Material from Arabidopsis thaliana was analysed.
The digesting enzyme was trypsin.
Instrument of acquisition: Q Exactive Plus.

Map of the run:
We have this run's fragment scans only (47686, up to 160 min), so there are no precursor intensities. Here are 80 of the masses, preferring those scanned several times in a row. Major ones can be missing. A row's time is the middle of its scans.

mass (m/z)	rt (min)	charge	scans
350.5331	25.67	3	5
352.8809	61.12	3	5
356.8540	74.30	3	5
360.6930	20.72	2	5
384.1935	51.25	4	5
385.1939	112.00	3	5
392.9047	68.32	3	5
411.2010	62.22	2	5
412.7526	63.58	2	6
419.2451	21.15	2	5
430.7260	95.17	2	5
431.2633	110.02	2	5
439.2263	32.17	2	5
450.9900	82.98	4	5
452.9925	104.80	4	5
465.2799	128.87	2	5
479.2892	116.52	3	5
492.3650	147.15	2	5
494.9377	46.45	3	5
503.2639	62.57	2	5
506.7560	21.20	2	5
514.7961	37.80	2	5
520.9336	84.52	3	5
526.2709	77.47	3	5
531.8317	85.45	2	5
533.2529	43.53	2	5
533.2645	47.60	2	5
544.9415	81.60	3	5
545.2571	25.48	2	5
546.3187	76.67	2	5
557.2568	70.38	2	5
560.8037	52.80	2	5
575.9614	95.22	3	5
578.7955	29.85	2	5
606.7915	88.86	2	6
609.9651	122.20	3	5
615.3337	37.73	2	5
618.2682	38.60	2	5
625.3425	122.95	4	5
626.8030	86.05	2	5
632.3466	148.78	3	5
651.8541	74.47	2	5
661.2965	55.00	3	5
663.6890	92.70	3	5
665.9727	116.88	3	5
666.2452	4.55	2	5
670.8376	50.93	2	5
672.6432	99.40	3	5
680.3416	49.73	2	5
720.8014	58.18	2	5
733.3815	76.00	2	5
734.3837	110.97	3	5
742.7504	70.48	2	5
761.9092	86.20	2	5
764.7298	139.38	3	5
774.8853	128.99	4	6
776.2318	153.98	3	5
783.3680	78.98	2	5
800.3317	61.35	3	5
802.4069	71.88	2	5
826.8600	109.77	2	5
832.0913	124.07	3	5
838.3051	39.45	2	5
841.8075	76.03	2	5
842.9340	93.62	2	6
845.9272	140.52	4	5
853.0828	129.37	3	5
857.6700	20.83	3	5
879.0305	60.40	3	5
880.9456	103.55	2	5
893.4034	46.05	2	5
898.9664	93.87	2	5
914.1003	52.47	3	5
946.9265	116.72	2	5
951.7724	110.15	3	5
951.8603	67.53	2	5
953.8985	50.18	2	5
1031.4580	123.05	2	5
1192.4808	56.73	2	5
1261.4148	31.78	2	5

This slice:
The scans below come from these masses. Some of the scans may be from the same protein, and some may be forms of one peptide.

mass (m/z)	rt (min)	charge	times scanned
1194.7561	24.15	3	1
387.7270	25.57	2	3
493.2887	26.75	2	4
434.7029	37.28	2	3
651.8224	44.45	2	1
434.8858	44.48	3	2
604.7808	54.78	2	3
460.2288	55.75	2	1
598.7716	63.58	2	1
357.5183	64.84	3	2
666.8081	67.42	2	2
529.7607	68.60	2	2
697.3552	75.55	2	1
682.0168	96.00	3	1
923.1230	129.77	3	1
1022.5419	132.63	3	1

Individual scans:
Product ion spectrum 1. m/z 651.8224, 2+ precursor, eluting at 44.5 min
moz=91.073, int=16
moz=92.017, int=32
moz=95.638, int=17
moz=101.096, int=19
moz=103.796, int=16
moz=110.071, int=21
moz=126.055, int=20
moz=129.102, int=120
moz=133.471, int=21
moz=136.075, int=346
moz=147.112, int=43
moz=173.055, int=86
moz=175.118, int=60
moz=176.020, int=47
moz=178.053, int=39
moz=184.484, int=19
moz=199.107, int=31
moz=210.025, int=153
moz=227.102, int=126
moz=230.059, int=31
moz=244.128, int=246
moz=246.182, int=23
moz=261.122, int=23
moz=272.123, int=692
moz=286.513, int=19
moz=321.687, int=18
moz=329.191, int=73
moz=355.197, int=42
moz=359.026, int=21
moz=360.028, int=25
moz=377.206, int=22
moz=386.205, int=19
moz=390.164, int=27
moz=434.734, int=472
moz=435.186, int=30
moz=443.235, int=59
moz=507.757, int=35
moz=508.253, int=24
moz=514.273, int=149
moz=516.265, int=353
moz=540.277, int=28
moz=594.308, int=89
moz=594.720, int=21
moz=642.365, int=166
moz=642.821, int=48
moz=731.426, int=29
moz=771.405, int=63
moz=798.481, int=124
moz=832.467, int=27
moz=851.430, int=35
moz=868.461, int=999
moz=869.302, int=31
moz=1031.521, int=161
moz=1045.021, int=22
Explained peaks: 868.461 = y(8)+, 272.123 = b(3)+, 434.734 = y(8)++, 516.265 = y(9)++, 136.075 = imm Y, 244.128 = a(3)+, 642.365 = y(6)+, 1031.521 = y(9)+, 514.273 = y(5)+, 227.102 = internal PE, 594.308 = y(11)++, 173.055 = b(2)+, 329.191 = y(3)+, 771.405 = y(7)+, 175.118 = y(1)+, 443.235 = y(4)+, 642.821 = p-H2O++, 355.197 = internal PEK, 851.430 = y(8)-NH3+, 507.757 = y(9)-NH3++, 199.107 = internal PE-CO, 435.186 = b(4)+, 540.277 = internal PEKAN, 390.164 = internal YPE, 261.122 = internal YP, 377.206 = y(7)-H2O++, 386.205 = y(7)++, 321.687 = y(6)++
ID: DGVYPEKANPGR
Assignment confidence: 99%
Source protein: Photosystem I reaction center subunit II-1, chloroplastic (psaD1, Q9S7H1) (or a close relative)

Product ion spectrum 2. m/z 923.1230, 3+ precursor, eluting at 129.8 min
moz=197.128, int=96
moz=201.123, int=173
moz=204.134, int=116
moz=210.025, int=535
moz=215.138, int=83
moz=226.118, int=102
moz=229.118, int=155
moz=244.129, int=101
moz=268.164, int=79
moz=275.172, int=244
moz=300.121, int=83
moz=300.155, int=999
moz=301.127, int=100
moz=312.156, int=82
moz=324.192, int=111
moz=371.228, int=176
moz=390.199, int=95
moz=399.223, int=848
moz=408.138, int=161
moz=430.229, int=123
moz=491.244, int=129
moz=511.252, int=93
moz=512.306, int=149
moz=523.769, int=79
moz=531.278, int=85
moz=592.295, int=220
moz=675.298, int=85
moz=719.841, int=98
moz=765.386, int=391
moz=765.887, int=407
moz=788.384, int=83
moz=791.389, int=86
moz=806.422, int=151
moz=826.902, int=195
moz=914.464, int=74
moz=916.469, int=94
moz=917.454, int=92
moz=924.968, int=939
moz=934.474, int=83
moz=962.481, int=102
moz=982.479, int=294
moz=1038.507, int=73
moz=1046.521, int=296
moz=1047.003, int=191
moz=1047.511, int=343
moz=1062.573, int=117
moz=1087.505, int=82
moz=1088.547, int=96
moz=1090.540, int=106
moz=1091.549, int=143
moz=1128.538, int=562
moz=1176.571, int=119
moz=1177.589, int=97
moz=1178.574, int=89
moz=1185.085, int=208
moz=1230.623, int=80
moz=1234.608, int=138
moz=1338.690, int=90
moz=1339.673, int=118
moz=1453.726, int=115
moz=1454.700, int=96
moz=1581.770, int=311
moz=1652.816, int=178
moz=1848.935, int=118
Explained peaks: 300.155 = b(3)+, 924.968 = y(18)++, 399.223 = b(4)+, 1128.538 = y(21)++, 1047.511 = y(20)++ isotope, 1581.770 = y(15)+, 982.479 = y(19)++, 275.172 = y(3)+, 592.295 = y(6)+, 1185.085 = y(22)++, 826.902 = y(16)++, 1047.003 = y(20)++, 1652.816 = y(16)+, 371.228 = a(4)+, 201.123 = internal EV-CO, 408.138 = internal YED, 229.118 = internal EV, 806.422 = y(8)+, 512.306 = b(5)+, 1234.608 = y(23)++, 491.244 = y(5)+, 1176.571 = y(22)-NH3++, 1848.935 = y(18)+, 1062.573 = y(10)+, 204.134 = y(2)+, 1453.726 = y(13)+, 1088.547 = b(20)++, 197.128 = internal PV, 390.199 = y(4)+, 916.469 = y(9)-H2O+, 511.252 = internal PVAGAD, 917.454 = b(17)++, 1338.690 = y(12)+, 791.389 = y(15)++, 934.474 = y(9)+, 215.138 = internal TL, 312.156 = internal DPV, 268.164 = internal PVA, 1038.507 = y(20)-NH3++
ID: GIEVIYEDPVAGADFEKQTLTTDAGK
Assignment confidence: 99%
Source protein: Monodehydroascorbate reductase, chloroplastic/mitochondrial (MDAR5, P92947)

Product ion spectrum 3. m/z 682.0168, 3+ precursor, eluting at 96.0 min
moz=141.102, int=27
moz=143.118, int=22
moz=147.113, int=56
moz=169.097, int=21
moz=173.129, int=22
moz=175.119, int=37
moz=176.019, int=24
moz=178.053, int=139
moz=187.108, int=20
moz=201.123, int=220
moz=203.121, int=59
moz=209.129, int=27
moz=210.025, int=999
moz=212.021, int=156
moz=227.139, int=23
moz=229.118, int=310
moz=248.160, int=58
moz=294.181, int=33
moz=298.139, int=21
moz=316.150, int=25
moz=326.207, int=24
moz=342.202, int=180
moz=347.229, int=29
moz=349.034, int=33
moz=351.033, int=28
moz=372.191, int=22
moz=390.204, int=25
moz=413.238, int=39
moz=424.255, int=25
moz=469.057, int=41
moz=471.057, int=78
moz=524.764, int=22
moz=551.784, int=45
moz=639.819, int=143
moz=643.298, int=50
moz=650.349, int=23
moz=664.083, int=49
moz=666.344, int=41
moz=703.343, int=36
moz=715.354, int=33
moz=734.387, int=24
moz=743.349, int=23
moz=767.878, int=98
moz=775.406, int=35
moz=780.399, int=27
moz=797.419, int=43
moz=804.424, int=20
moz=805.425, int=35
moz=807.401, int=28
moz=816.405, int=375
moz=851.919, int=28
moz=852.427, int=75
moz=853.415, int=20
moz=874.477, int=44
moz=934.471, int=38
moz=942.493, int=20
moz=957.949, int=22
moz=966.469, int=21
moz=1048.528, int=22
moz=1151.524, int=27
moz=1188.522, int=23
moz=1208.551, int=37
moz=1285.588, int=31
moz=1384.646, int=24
Explained peaks: 816.405 = y(18)++, 229.118 = b(2)+, 201.123 = a(2)+, 342.202 = b(3)+, 767.878 = y(17)++, 248.160 = y(2)+, 147.113 = y(1)+, 666.344 = y(6)+, 413.238 = b(4)+, 1208.551 = y(14)+, 347.229 = y(3)+, 807.401 = y(18)-H2O++, 851.919 = y(19)++, 1151.524 = y(13)+, 316.150 = internal DVT, 424.255 = internal PPTK, 298.139 = internal DVT-H2O
ID: DLLAPPTKGGGGGAGEGFDVTK
Assignment confidence: 90%
Source protein: Developmentally-regulated G-protein 3 (DRG3, Q9SVA6)

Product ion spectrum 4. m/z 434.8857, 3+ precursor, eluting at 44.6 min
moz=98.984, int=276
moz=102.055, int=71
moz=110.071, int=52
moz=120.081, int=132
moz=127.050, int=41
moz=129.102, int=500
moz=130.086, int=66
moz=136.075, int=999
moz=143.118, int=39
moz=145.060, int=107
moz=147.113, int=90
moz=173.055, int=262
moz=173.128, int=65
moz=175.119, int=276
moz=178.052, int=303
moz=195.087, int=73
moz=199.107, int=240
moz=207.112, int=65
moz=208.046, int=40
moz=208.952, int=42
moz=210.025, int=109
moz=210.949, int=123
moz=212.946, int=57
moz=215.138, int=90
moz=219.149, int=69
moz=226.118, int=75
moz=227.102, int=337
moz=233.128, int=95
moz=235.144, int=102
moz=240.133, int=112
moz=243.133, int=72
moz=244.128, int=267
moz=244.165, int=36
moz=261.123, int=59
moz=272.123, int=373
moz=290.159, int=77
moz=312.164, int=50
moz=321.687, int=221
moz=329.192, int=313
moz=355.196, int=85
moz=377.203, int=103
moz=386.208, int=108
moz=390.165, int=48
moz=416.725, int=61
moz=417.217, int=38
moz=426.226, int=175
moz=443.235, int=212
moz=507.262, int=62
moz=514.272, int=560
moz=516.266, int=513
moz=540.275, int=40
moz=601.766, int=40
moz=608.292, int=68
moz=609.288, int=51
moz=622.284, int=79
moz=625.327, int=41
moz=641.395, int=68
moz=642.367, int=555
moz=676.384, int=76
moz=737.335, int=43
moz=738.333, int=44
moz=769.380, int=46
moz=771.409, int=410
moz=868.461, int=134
The same neutral mass as scan 1, at another charge and at about the same time. The peaks in common include that scan's y(4)+, y(5)+, y(6)+, y(6)++, y(7)+, y(7)++, y(8)+ and y(9)++.
Explained peaks: 136.075 = imm Y, 514.272 = y(5)+, 642.367 = y(6)+, 516.266 = y(9)++, 771.409 = y(7)+, 272.123 = b(3)+, 227.102 = internal PE, 329.192 = y(3)+, 175.119 = y(1)+, 244.128 = a(3)+, 173.055 = b(2)+, 199.107 = internal PE-CO, 321.687 = y(6)++, 443.235 = y(4)+, 426.226 = y(8)-NH3++, 868.461 = y(8)+, 386.208 = y(7)++, 145.060 = a(2)+, 377.203 = y(7)-H2O++, 233.128 = internal YP-CO, 355.196 = internal PEK, 102.055 = imm E, 507.262 = y(9)-H2O++, 261.123 = internal YP, 312.164 = y(3)-NH3+, 390.165 = internal YPE, 540.275 = internal PEKAN
ID: DGVYPEKANPGR
Assignment confidence: 99%
Source protein: Photosystem I reaction center subunit II-1, chloroplastic (psaD1, Q9S7H1) (or a close relative)

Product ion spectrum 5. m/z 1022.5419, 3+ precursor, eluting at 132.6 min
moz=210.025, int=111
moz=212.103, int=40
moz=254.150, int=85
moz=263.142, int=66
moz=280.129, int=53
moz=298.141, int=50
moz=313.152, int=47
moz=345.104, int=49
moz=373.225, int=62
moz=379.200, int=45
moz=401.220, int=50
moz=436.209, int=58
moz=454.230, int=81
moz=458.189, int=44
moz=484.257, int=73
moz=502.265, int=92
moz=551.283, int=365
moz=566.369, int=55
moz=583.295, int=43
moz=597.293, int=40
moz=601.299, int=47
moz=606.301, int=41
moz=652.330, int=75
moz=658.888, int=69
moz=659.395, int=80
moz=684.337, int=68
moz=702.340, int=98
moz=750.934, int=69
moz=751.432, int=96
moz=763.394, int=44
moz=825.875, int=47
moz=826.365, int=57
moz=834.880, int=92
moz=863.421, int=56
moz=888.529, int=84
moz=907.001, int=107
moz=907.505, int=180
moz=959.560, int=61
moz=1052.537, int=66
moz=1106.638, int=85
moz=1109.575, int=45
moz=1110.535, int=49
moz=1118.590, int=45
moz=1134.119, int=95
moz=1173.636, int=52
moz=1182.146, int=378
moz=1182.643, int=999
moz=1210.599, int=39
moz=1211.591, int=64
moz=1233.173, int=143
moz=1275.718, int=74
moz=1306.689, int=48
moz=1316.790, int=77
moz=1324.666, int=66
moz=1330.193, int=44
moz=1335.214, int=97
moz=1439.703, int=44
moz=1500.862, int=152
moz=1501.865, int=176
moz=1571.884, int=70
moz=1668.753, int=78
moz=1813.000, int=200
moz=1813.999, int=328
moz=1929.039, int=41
Explained peaks: 1182.643 = y(23)++, 551.283 = internal PPQLD, 1813.999 = y(18)+, 907.505 = y(18)++, 1501.865 = y(15)+ isotope, 1500.862 = y(15)+, 1233.173 = y(24)++, 702.340 = b(7)+, 1335.214 = y(26)++, 751.432 = y(15)++ isotope, 1134.119 = y(22)++, 502.265 = internal PVGFT, 1106.638 = y(11)+, 254.150 = internal PVG, 888.529 = y(9)+, 454.230 = b(5)+, 659.395 = y(13)++ isotope, 1316.790 = y(13)+, 658.888 = y(13)++, 750.934 = y(15)++, 684.337 = b(7)-H2O+, 959.560 = y(10)+, 280.129 = b(3)-H2O+, 1173.636 = y(23)-H2O++, 401.220 = internal PVGF, 298.141 = b(3)+, 1306.689 = y(25)++, 601.299 = b(6)+, 379.200 = b(4)-H2O+, 583.295 = b(6)-H2O+, 1929.039 = y(19)+
ID: EAPVGFTPPQLDPN[Deamidated]TPSPIFAGSTGGLLRK
Assignment confidence: 85%
Source protein: Photosystem I reaction center subunit II-1, chloroplastic (psaD1, Q9S7H1) (or a close relative)

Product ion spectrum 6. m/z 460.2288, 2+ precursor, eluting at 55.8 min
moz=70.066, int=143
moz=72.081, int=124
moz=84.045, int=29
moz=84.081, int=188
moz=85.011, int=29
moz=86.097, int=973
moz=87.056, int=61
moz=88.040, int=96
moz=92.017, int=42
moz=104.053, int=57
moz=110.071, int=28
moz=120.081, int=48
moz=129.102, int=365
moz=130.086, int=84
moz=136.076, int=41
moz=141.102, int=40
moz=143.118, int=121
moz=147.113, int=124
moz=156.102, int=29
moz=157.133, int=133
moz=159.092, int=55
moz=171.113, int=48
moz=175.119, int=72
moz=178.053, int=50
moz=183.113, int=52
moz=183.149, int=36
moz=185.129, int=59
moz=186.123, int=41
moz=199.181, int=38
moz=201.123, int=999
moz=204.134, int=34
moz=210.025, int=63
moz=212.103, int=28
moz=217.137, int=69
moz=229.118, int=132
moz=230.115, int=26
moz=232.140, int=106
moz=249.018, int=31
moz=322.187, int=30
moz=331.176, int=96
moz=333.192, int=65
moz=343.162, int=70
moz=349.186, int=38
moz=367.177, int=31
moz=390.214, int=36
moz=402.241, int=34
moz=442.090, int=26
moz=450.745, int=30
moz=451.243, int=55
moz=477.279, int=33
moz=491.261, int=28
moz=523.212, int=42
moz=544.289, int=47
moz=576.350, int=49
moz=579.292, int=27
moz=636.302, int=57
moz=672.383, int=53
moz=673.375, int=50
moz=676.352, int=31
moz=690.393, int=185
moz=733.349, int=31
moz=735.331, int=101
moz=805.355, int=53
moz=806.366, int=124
Explained peaks: 86.097 = imm L/I, 129.102 = y(1)-H2O+, 84.081 = imm K-NH3, 157.133 = a(2)+, 147.113 = y(1)+, 806.366 = y(7)+, 735.331 = y(6)+, 88.040 = imm D, 130.086 = y(1)-NH3+, 185.129 = b(2)+, 159.092 = imm W, 186.123 = y(2)-H2O+, 390.214 = y(3)+, 204.134 = y(2)+, 84.045 = imm E-H2O, 491.261 = y(4)+
ID: LADETWGK
Assignment confidence: 99%
Source protein: Calreticulin-2 (CRT2, Q38858)

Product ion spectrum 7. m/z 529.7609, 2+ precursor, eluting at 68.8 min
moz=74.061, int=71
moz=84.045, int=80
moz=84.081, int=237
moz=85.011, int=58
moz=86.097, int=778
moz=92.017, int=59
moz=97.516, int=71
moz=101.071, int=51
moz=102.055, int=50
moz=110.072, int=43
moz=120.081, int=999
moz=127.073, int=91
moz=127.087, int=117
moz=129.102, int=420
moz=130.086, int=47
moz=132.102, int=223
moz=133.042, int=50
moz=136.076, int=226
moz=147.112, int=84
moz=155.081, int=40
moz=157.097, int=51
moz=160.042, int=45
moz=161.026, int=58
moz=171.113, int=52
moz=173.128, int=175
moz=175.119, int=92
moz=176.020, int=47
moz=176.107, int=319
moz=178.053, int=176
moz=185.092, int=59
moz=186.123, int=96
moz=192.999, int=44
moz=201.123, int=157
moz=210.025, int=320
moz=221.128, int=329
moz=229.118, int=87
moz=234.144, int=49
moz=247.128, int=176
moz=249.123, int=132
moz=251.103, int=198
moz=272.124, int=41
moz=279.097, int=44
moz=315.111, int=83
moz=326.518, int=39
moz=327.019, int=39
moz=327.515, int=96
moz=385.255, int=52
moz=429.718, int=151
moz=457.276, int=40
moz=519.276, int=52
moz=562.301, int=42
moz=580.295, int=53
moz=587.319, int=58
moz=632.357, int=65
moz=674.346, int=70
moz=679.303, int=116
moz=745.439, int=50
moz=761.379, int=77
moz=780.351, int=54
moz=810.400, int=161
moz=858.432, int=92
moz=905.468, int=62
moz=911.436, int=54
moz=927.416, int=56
Explained peaks: 120.081 = imm F, 86.097 = imm L/I, 221.128 = a(2)+, 84.081 = imm K-NH3, 136.076 = imm Y, 132.102 = y(1)+, 251.103 = internal SY, 247.128 = y(2)+, 810.400 = y(7)+, 249.123 = b(2)+, 186.123 = internal GK, 229.118 = y(2)-H2O+, 84.045 = imm Q-NH3, 74.061 = imm T, 927.416 = b(8)+, 911.436 = y(8)+, 101.071 = imm Q, 279.097 = internal YD, 562.301 = b(5)+
ID: FTGKQSYDL
Assignment confidence: 99%
Source protein: Photosystem I reaction center subunit II-1, chloroplastic (psaD1, Q9S7H1) (or a close relative)
Further peaks fit a co-eluting peptide: GPC[Carbamidomethyl]LIEGVSK (2+), giving 147.112 = y(1)+, 155.081 = b(2)+, 234.144 = y(2)+, 315.111 = b(3)+, 519.276 = y(5)+, 632.357 = y(6)+, 745.439 = y(7)+

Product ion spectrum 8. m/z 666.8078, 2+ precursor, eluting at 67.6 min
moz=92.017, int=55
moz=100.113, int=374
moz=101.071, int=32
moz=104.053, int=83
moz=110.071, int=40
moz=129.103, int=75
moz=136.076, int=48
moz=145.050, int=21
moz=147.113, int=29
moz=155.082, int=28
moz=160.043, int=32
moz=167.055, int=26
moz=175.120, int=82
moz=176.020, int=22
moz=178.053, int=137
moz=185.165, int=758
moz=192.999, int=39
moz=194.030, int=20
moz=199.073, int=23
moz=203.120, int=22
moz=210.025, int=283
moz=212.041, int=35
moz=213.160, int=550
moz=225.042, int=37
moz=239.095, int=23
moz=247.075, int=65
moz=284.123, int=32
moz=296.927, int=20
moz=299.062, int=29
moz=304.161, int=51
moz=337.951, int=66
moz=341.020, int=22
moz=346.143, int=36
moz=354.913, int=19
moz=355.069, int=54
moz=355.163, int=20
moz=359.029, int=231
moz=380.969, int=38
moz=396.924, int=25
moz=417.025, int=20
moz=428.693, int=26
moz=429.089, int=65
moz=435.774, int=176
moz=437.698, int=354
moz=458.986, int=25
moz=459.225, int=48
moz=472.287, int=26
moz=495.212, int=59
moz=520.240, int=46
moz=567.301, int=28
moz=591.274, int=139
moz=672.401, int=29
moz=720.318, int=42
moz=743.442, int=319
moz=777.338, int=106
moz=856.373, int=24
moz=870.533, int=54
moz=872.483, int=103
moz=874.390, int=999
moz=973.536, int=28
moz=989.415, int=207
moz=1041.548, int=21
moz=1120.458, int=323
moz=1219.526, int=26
Explained peaks: 874.390 = y(8)+, 185.165 = a(2)+, 213.160 = b(2)+, 437.698 = y(8)++, 1120.458 = y(10)+, 989.415 = y(9)+, 591.274 = y(5)+, 777.338 = y(7)+, 104.053 = imm M, 175.120 = y(1)+, 247.075 = internal MD, 495.212 = y(9)++, 304.161 = y(2)+, 459.225 = b(4)+, 520.240 = y(4)+, 720.318 = y(6)+, 346.143 = internal VMD, 284.123 = internal PGE, 155.082 = internal PG, 428.693 = y(8)-H2O++, 1219.526 = y(11)+, 856.373 = y(8)-H2O+, 355.163 = internal PGEA
ID: LVMDPGEASEER
Assignment confidence: 99%
Source protein: Autophagy-related protein 101 (ATG101, F4K265)

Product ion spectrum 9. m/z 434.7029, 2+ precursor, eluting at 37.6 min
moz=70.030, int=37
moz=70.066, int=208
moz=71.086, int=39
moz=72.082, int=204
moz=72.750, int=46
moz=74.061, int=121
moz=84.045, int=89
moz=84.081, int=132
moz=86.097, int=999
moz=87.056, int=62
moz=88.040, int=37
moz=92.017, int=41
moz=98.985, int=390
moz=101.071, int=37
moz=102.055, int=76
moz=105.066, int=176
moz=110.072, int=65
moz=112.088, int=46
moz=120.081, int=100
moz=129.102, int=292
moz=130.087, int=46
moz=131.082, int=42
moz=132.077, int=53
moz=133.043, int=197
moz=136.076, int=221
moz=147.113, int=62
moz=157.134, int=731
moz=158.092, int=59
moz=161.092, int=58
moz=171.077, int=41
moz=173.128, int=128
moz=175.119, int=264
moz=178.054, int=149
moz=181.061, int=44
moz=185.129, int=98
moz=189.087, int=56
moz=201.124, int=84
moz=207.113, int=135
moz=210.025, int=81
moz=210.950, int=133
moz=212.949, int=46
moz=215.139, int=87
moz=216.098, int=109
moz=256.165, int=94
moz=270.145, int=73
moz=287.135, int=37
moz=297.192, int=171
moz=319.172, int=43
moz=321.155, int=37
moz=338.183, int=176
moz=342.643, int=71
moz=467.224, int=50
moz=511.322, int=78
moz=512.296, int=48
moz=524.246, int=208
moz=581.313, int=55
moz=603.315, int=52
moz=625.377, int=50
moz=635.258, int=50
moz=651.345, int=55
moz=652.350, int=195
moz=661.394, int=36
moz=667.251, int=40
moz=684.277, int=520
Explained peaks: 86.097 = imm L/I, 157.134 = a(2)+, 684.277 = y(5)+, 175.119 = y(1)+, 136.076 = imm Y, 524.246 = y(4)+, 133.043 = imm C(cam), 338.183 = y(2)+, 185.129 = b(2)+, 84.045 = imm E-H2O, 102.055 = imm E, 342.643 = y(5)++, 158.092 = y(1)-NH3+, 467.224 = y(3)+, 112.088 = imm R-NH3, 667.251 = y(5)-NH3+, 321.155 = y(2)-NH3+
ID: AIC[Carbamidomethyl]GEYR
Assignment confidence: 99%
Source protein: Developmentally-regulated G-protein 3 (DRG3, Q9SVA6)

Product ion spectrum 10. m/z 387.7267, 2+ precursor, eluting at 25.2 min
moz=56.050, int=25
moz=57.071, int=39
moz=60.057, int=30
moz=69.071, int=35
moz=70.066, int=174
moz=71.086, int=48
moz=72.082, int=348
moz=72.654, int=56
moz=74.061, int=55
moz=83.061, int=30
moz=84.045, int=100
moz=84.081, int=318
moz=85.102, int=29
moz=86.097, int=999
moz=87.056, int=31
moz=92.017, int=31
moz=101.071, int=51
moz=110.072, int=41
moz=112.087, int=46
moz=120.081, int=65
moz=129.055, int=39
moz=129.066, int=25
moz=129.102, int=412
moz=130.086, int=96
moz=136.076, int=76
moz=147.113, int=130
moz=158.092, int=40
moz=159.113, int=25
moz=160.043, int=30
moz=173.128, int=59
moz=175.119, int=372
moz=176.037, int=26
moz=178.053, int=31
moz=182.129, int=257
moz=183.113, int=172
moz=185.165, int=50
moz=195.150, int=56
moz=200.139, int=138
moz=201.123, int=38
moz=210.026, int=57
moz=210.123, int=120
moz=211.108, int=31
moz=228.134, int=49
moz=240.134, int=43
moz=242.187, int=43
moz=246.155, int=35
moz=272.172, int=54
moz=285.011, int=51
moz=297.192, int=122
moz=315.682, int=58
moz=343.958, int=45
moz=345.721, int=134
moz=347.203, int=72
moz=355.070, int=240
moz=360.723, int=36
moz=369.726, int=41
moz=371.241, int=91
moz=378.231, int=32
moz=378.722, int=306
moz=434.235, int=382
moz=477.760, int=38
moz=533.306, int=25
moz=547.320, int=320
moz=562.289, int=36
Explained peaks: 86.097 = imm L/I, 434.235 = y(4)+, 175.119 = y(1)+, 72.082 = imm V, 547.320 = y(5)+, 378.722 = p-H2O++, 183.113 = internal IS-H2O, 200.139 = a(2)+, 210.123 = b(2)-H2O+, 84.045 = imm Q-NH3, 347.203 = y(3)+, 173.128 = internal IS-CO, 74.061 = imm T, 101.071 = a(1)+, 228.134 = b(2)+, 112.087 = imm R-NH3, 158.092 = y(1)-NH3+, 201.123 = internal IS, 246.155 = y(2)+, 211.108 = b(2)-NH3+
ID: QVISTAR
Assignment confidence: 98%
Source protein: Developmentally-regulated G-protein 3 (DRG3, Q9SVA6)

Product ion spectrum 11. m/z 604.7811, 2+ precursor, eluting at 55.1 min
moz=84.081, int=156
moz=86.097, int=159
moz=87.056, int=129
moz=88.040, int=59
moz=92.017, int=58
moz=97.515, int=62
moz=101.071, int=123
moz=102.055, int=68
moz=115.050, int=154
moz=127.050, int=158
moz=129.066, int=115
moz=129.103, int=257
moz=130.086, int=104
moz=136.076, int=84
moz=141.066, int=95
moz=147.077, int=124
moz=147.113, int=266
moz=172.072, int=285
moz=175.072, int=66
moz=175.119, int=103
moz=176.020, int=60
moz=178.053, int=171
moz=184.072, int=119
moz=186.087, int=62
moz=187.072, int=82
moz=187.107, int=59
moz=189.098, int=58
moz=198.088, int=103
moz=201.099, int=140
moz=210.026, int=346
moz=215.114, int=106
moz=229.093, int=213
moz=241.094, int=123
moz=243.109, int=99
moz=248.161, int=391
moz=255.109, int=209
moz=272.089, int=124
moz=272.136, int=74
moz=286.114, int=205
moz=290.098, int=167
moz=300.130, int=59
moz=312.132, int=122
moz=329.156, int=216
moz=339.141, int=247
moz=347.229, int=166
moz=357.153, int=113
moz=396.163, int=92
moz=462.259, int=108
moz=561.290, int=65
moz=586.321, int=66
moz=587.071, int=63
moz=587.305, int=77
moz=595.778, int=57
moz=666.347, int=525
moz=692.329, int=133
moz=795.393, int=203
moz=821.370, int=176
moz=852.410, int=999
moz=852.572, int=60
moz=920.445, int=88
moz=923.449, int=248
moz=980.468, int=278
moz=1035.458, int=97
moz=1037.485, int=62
Against scan 3, the neutral mass is about 835.48 Da lighter. Recurring here: scan 3's y(1)+, y(2)+, y(3)+ and y(6)+.
Explained peaks: 852.410 = y(8)+, 666.347 = y(6)+, 248.161 = y(2)+, 172.072 = b(3)+, 980.468 = y(10)+, 147.113 = y(1)+, 129.103 = y(1)-H2O+, 923.449 = y(9)+, 339.141 = b(6)-H2O+, 329.156 = a(6)+, 229.093 = b(4)+, 286.114 = b(5)+, 795.393 = y(7)+, 347.229 = y(3)+, 84.081 = imm K-NH3, 115.050 = b(2)+, 201.099 = a(4)+, 87.056 = a(2)+, 101.071 = internal GA-CO, 129.066 = internal GA, 357.153 = b(6)+, 462.259 = y(4)+, 130.086 = y(1)-NH3+, 243.109 = internal GGGA, 396.163 = b(7)-H2O+, 187.072 = internal GE, 102.055 = imm E, 186.087 = internal GGA, 1037.485 = y(11)+, 88.040 = imm D, 595.778 = p-H2O++
ID: GGGGGAGEGFDVTK
Assignment confidence: 99%
Source protein: Developmentally-regulated G-protein 3 (DRG3, Q9SVA6)
Further peaks fit a co-eluting peptide: SSDVEMVDAEK (2+), giving 175.072 = b(2)+, 290.098 = b(3)+, 561.290 = y(5)+, 692.329 = y(6)+, 821.370 = y(7)+, 920.445 = y(8)+

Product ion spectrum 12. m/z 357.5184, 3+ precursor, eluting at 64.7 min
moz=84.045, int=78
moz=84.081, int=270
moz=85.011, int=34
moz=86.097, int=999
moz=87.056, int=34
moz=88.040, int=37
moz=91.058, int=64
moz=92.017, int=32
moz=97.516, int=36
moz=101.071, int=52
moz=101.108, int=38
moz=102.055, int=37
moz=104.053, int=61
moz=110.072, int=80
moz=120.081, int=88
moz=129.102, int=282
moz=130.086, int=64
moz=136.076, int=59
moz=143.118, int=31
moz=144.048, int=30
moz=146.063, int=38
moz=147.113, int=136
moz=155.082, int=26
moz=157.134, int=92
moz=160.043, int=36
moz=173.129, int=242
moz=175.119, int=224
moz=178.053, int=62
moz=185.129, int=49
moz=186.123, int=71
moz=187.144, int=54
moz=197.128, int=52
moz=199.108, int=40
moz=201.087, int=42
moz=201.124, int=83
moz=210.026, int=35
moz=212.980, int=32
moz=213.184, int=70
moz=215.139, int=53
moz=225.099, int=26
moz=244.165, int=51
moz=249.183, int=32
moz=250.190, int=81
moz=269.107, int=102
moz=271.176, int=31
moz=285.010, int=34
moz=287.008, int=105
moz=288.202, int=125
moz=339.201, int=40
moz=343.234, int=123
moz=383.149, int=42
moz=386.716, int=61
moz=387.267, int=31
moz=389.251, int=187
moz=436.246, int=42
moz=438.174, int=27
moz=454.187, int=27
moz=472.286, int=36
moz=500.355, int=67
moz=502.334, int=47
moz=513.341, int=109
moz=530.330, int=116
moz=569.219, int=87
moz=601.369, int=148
Explained peaks: 86.097 = imm L/I, 175.119 = y(1)+, 389.251 = y(3)+, 288.202 = y(2)+, 269.107 = b(2)+, 569.219 = b(5)+, 110.072 = imm H, 186.123 = y(3)-H2O++, 104.053 = imm M, 502.334 = y(4)+, 383.149 = b(3)+, 88.040 = imm D, 87.056 = imm N, 271.176 = y(2)-NH3+, 438.174 = internal HNAD, 454.187 = b(4)+
ID: MHNADITLR
Assignment confidence: 99%
Source protein: Developmentally-regulated G-protein 3 (DRG3, Q9SVA6)

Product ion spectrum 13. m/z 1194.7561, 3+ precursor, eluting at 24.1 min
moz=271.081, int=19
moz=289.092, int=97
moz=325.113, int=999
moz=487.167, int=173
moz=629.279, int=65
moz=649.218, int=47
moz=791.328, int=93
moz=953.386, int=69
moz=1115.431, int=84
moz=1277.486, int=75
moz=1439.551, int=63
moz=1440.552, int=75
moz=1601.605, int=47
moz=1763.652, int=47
Explained peaks: no assignments
ID: not identified

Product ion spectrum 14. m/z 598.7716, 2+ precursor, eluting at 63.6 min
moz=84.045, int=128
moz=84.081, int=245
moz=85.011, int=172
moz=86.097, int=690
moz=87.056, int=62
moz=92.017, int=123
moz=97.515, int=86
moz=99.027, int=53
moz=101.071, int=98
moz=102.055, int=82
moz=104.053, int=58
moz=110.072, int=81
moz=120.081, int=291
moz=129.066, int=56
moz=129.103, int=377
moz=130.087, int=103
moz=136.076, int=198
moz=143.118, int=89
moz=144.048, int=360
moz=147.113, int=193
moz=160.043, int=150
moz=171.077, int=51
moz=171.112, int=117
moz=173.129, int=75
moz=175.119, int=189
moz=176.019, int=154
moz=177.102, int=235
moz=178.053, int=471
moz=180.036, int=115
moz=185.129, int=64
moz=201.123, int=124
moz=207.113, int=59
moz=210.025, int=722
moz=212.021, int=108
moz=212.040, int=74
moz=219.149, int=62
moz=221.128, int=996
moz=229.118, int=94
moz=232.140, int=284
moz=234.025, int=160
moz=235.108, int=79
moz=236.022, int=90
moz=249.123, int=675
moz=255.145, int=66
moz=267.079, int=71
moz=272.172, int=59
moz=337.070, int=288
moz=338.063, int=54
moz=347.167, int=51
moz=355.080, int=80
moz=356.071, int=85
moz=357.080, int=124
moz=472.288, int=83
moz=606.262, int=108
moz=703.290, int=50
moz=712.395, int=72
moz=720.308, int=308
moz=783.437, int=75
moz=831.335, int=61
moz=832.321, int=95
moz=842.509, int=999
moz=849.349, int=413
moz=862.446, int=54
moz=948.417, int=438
Explained peaks: 221.128 = a(2)+, 249.123 = b(2)+, 948.417 = y(9)+, 849.349 = y(8)+, 720.308 = y(7)+, 120.081 = imm F, 232.140 = y(2)+, 175.119 = y(1)+, 84.045 = imm E-H2O, 606.262 = y(6)+, 832.321 = y(8)-NH3+, 102.055 = imm E, 87.056 = imm N, 831.335 = y(8)-H2O+, 104.053 = imm M, 347.167 = y(3)+
ID: TFVENGMADGR
Assignment confidence: 99%
Source protein: Monodehydroascorbate reductase, chloroplastic/mitochondrial (MDAR5, P92947)

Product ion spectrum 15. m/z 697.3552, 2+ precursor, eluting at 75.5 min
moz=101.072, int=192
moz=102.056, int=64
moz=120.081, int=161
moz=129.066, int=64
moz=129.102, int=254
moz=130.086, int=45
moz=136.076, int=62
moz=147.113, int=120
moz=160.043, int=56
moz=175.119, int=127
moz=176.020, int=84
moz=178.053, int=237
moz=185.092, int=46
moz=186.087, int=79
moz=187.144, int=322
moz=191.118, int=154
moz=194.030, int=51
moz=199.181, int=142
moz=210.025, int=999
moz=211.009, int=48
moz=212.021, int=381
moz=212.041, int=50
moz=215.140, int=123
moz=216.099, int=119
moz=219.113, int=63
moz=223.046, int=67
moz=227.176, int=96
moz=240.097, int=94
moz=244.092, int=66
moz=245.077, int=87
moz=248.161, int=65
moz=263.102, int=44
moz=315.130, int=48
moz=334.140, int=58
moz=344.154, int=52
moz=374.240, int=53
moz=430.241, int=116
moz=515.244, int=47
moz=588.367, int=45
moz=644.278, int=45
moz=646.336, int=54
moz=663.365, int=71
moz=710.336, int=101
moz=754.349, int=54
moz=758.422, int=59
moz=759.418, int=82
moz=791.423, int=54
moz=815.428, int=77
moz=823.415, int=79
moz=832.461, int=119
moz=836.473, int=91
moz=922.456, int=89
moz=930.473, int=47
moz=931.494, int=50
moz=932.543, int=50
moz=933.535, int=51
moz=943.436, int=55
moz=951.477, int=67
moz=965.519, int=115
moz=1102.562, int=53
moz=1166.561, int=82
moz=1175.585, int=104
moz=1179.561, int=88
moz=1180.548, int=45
Explained peaks: 187.144 = a(2)+, 129.102 = y(1)-H2O+, 101.072 = imm Q, 215.140 = b(2)+, 147.113 = y(1)+, 922.456 = y(8)+, 1179.561 = y(10)+, 663.365 = y(6)+, 102.056 = imm E, 791.423 = y(7)+, 646.336 = y(6)-NH3+, 130.086 = y(1)-NH3+
ID: TIEQMQSQLTSK
Assignment confidence: 90%
Source protein: CRS1 / YhbY (CRM) domain-containing protein (EMB1865, Q9LS51)

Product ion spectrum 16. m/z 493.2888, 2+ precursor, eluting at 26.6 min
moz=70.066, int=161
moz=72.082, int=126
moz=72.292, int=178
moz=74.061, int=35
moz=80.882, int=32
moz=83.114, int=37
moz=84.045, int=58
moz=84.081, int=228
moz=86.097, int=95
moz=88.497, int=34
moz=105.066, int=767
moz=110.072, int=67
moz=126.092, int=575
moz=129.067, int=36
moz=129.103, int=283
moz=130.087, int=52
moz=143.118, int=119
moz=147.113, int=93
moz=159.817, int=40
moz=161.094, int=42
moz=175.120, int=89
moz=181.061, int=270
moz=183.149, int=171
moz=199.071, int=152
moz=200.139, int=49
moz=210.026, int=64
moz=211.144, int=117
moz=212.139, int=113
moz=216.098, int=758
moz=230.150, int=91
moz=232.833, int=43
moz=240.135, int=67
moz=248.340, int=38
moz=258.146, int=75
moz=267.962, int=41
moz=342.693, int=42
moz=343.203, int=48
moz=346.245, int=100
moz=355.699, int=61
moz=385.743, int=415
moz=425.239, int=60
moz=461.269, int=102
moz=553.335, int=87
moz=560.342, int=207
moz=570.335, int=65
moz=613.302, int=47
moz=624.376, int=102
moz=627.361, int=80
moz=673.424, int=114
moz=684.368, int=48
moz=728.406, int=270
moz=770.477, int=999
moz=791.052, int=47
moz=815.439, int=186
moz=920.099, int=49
Explained peaks: 770.477 = y(7)+, 216.098 = b(2)+, 385.743 = y(7)++, 129.103 = y(1)-H2O+, 84.081 = imm K-NH3, 560.342 = y(5)+, 183.149 = internal PL-CO, 70.066 = imm P, 199.071 = b(2)-NH3+, 72.082 = imm V, 211.144 = internal PL, 673.424 = y(6)+, 461.269 = y(4)+, 624.376 = internal PLVDKA, 346.245 = y(3)+, 86.097 = imm L/I, 147.113 = y(1)+, 553.335 = internal PLVDK, 425.239 = internal PLVD, 84.045 = imm Q-NH3, 130.087 = y(1)-NH3+, 200.139 = y(2)-H2O+
ID: SQPLVDKAK
Assignment confidence: 99%
Source protein: Monodehydroascorbate reductase, chloroplastic/mitochondrial (MDAR5, P92947)

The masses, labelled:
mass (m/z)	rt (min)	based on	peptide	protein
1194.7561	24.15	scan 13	not assigned	-
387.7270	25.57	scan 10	QVISTAR	DRG3
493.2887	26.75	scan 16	SQPLVDKAK	MDAR5
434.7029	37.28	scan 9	AIC[Carbamidomethyl]GEYR	DRG3
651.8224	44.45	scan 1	DGVYPEKANPGR	psaD1 (or a close relative)
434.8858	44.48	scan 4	DGVYPEKANPGR	psaD1 (or a close relative)
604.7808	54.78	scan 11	GGGGGAGEGFDVTK	DRG3
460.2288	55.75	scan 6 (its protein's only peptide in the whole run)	LADETWGK	CRT2 (rests on one peptide)
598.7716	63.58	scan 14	TFVENGMADGR	MDAR5
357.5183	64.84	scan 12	MHNADITLR	DRG3
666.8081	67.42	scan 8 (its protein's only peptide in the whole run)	LVMDPGEASEER	ATG101 (rests on one peptide)
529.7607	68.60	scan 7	FTGKQSYDL	psaD1 (or a close relative)
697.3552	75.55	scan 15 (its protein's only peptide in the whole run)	TIEQMQSQLTSK	CRS1 / YhbY (CRM) domain-containing protein (Q9LS51) (rests on one peptide)
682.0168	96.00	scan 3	DLLAPPTKGGGGGAGEGFDVTK	DRG3
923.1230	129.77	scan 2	GIEVIYEDPVAGADFEKQTLTTDAGK	MDAR5
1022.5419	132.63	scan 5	EAPVGFTPPQLDPN[Deamidated]TPSPIFAGSTGGLLRK	psaD1 (or a close relative)

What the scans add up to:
- Scans 1, 4, 5 and 7: 3 peptides of Photosystem I reaction center subunit II-1, chloroplastic (psaD1, Q9S7H1). These scans cover residues 62-91, 168-179 and 200-208 of its 208 residues. Each could also come from a close relative.
- Scans 2, 14 and 16: 3 peptides of Monodehydroascorbate reductase, chloroplastic/mitochondrial (MDAR5, P92947). These scans cover residues 78-88, 143-168 and 465-473 of its 493 residues.
- Scans 3, 9, 10, 11 and 12: 5 peptides of Developmentally-regulated G-protein 3 (DRG3, Q9SVA6). These scans cover residues 41-62, 135-141 and 208-223 of its 369 residues.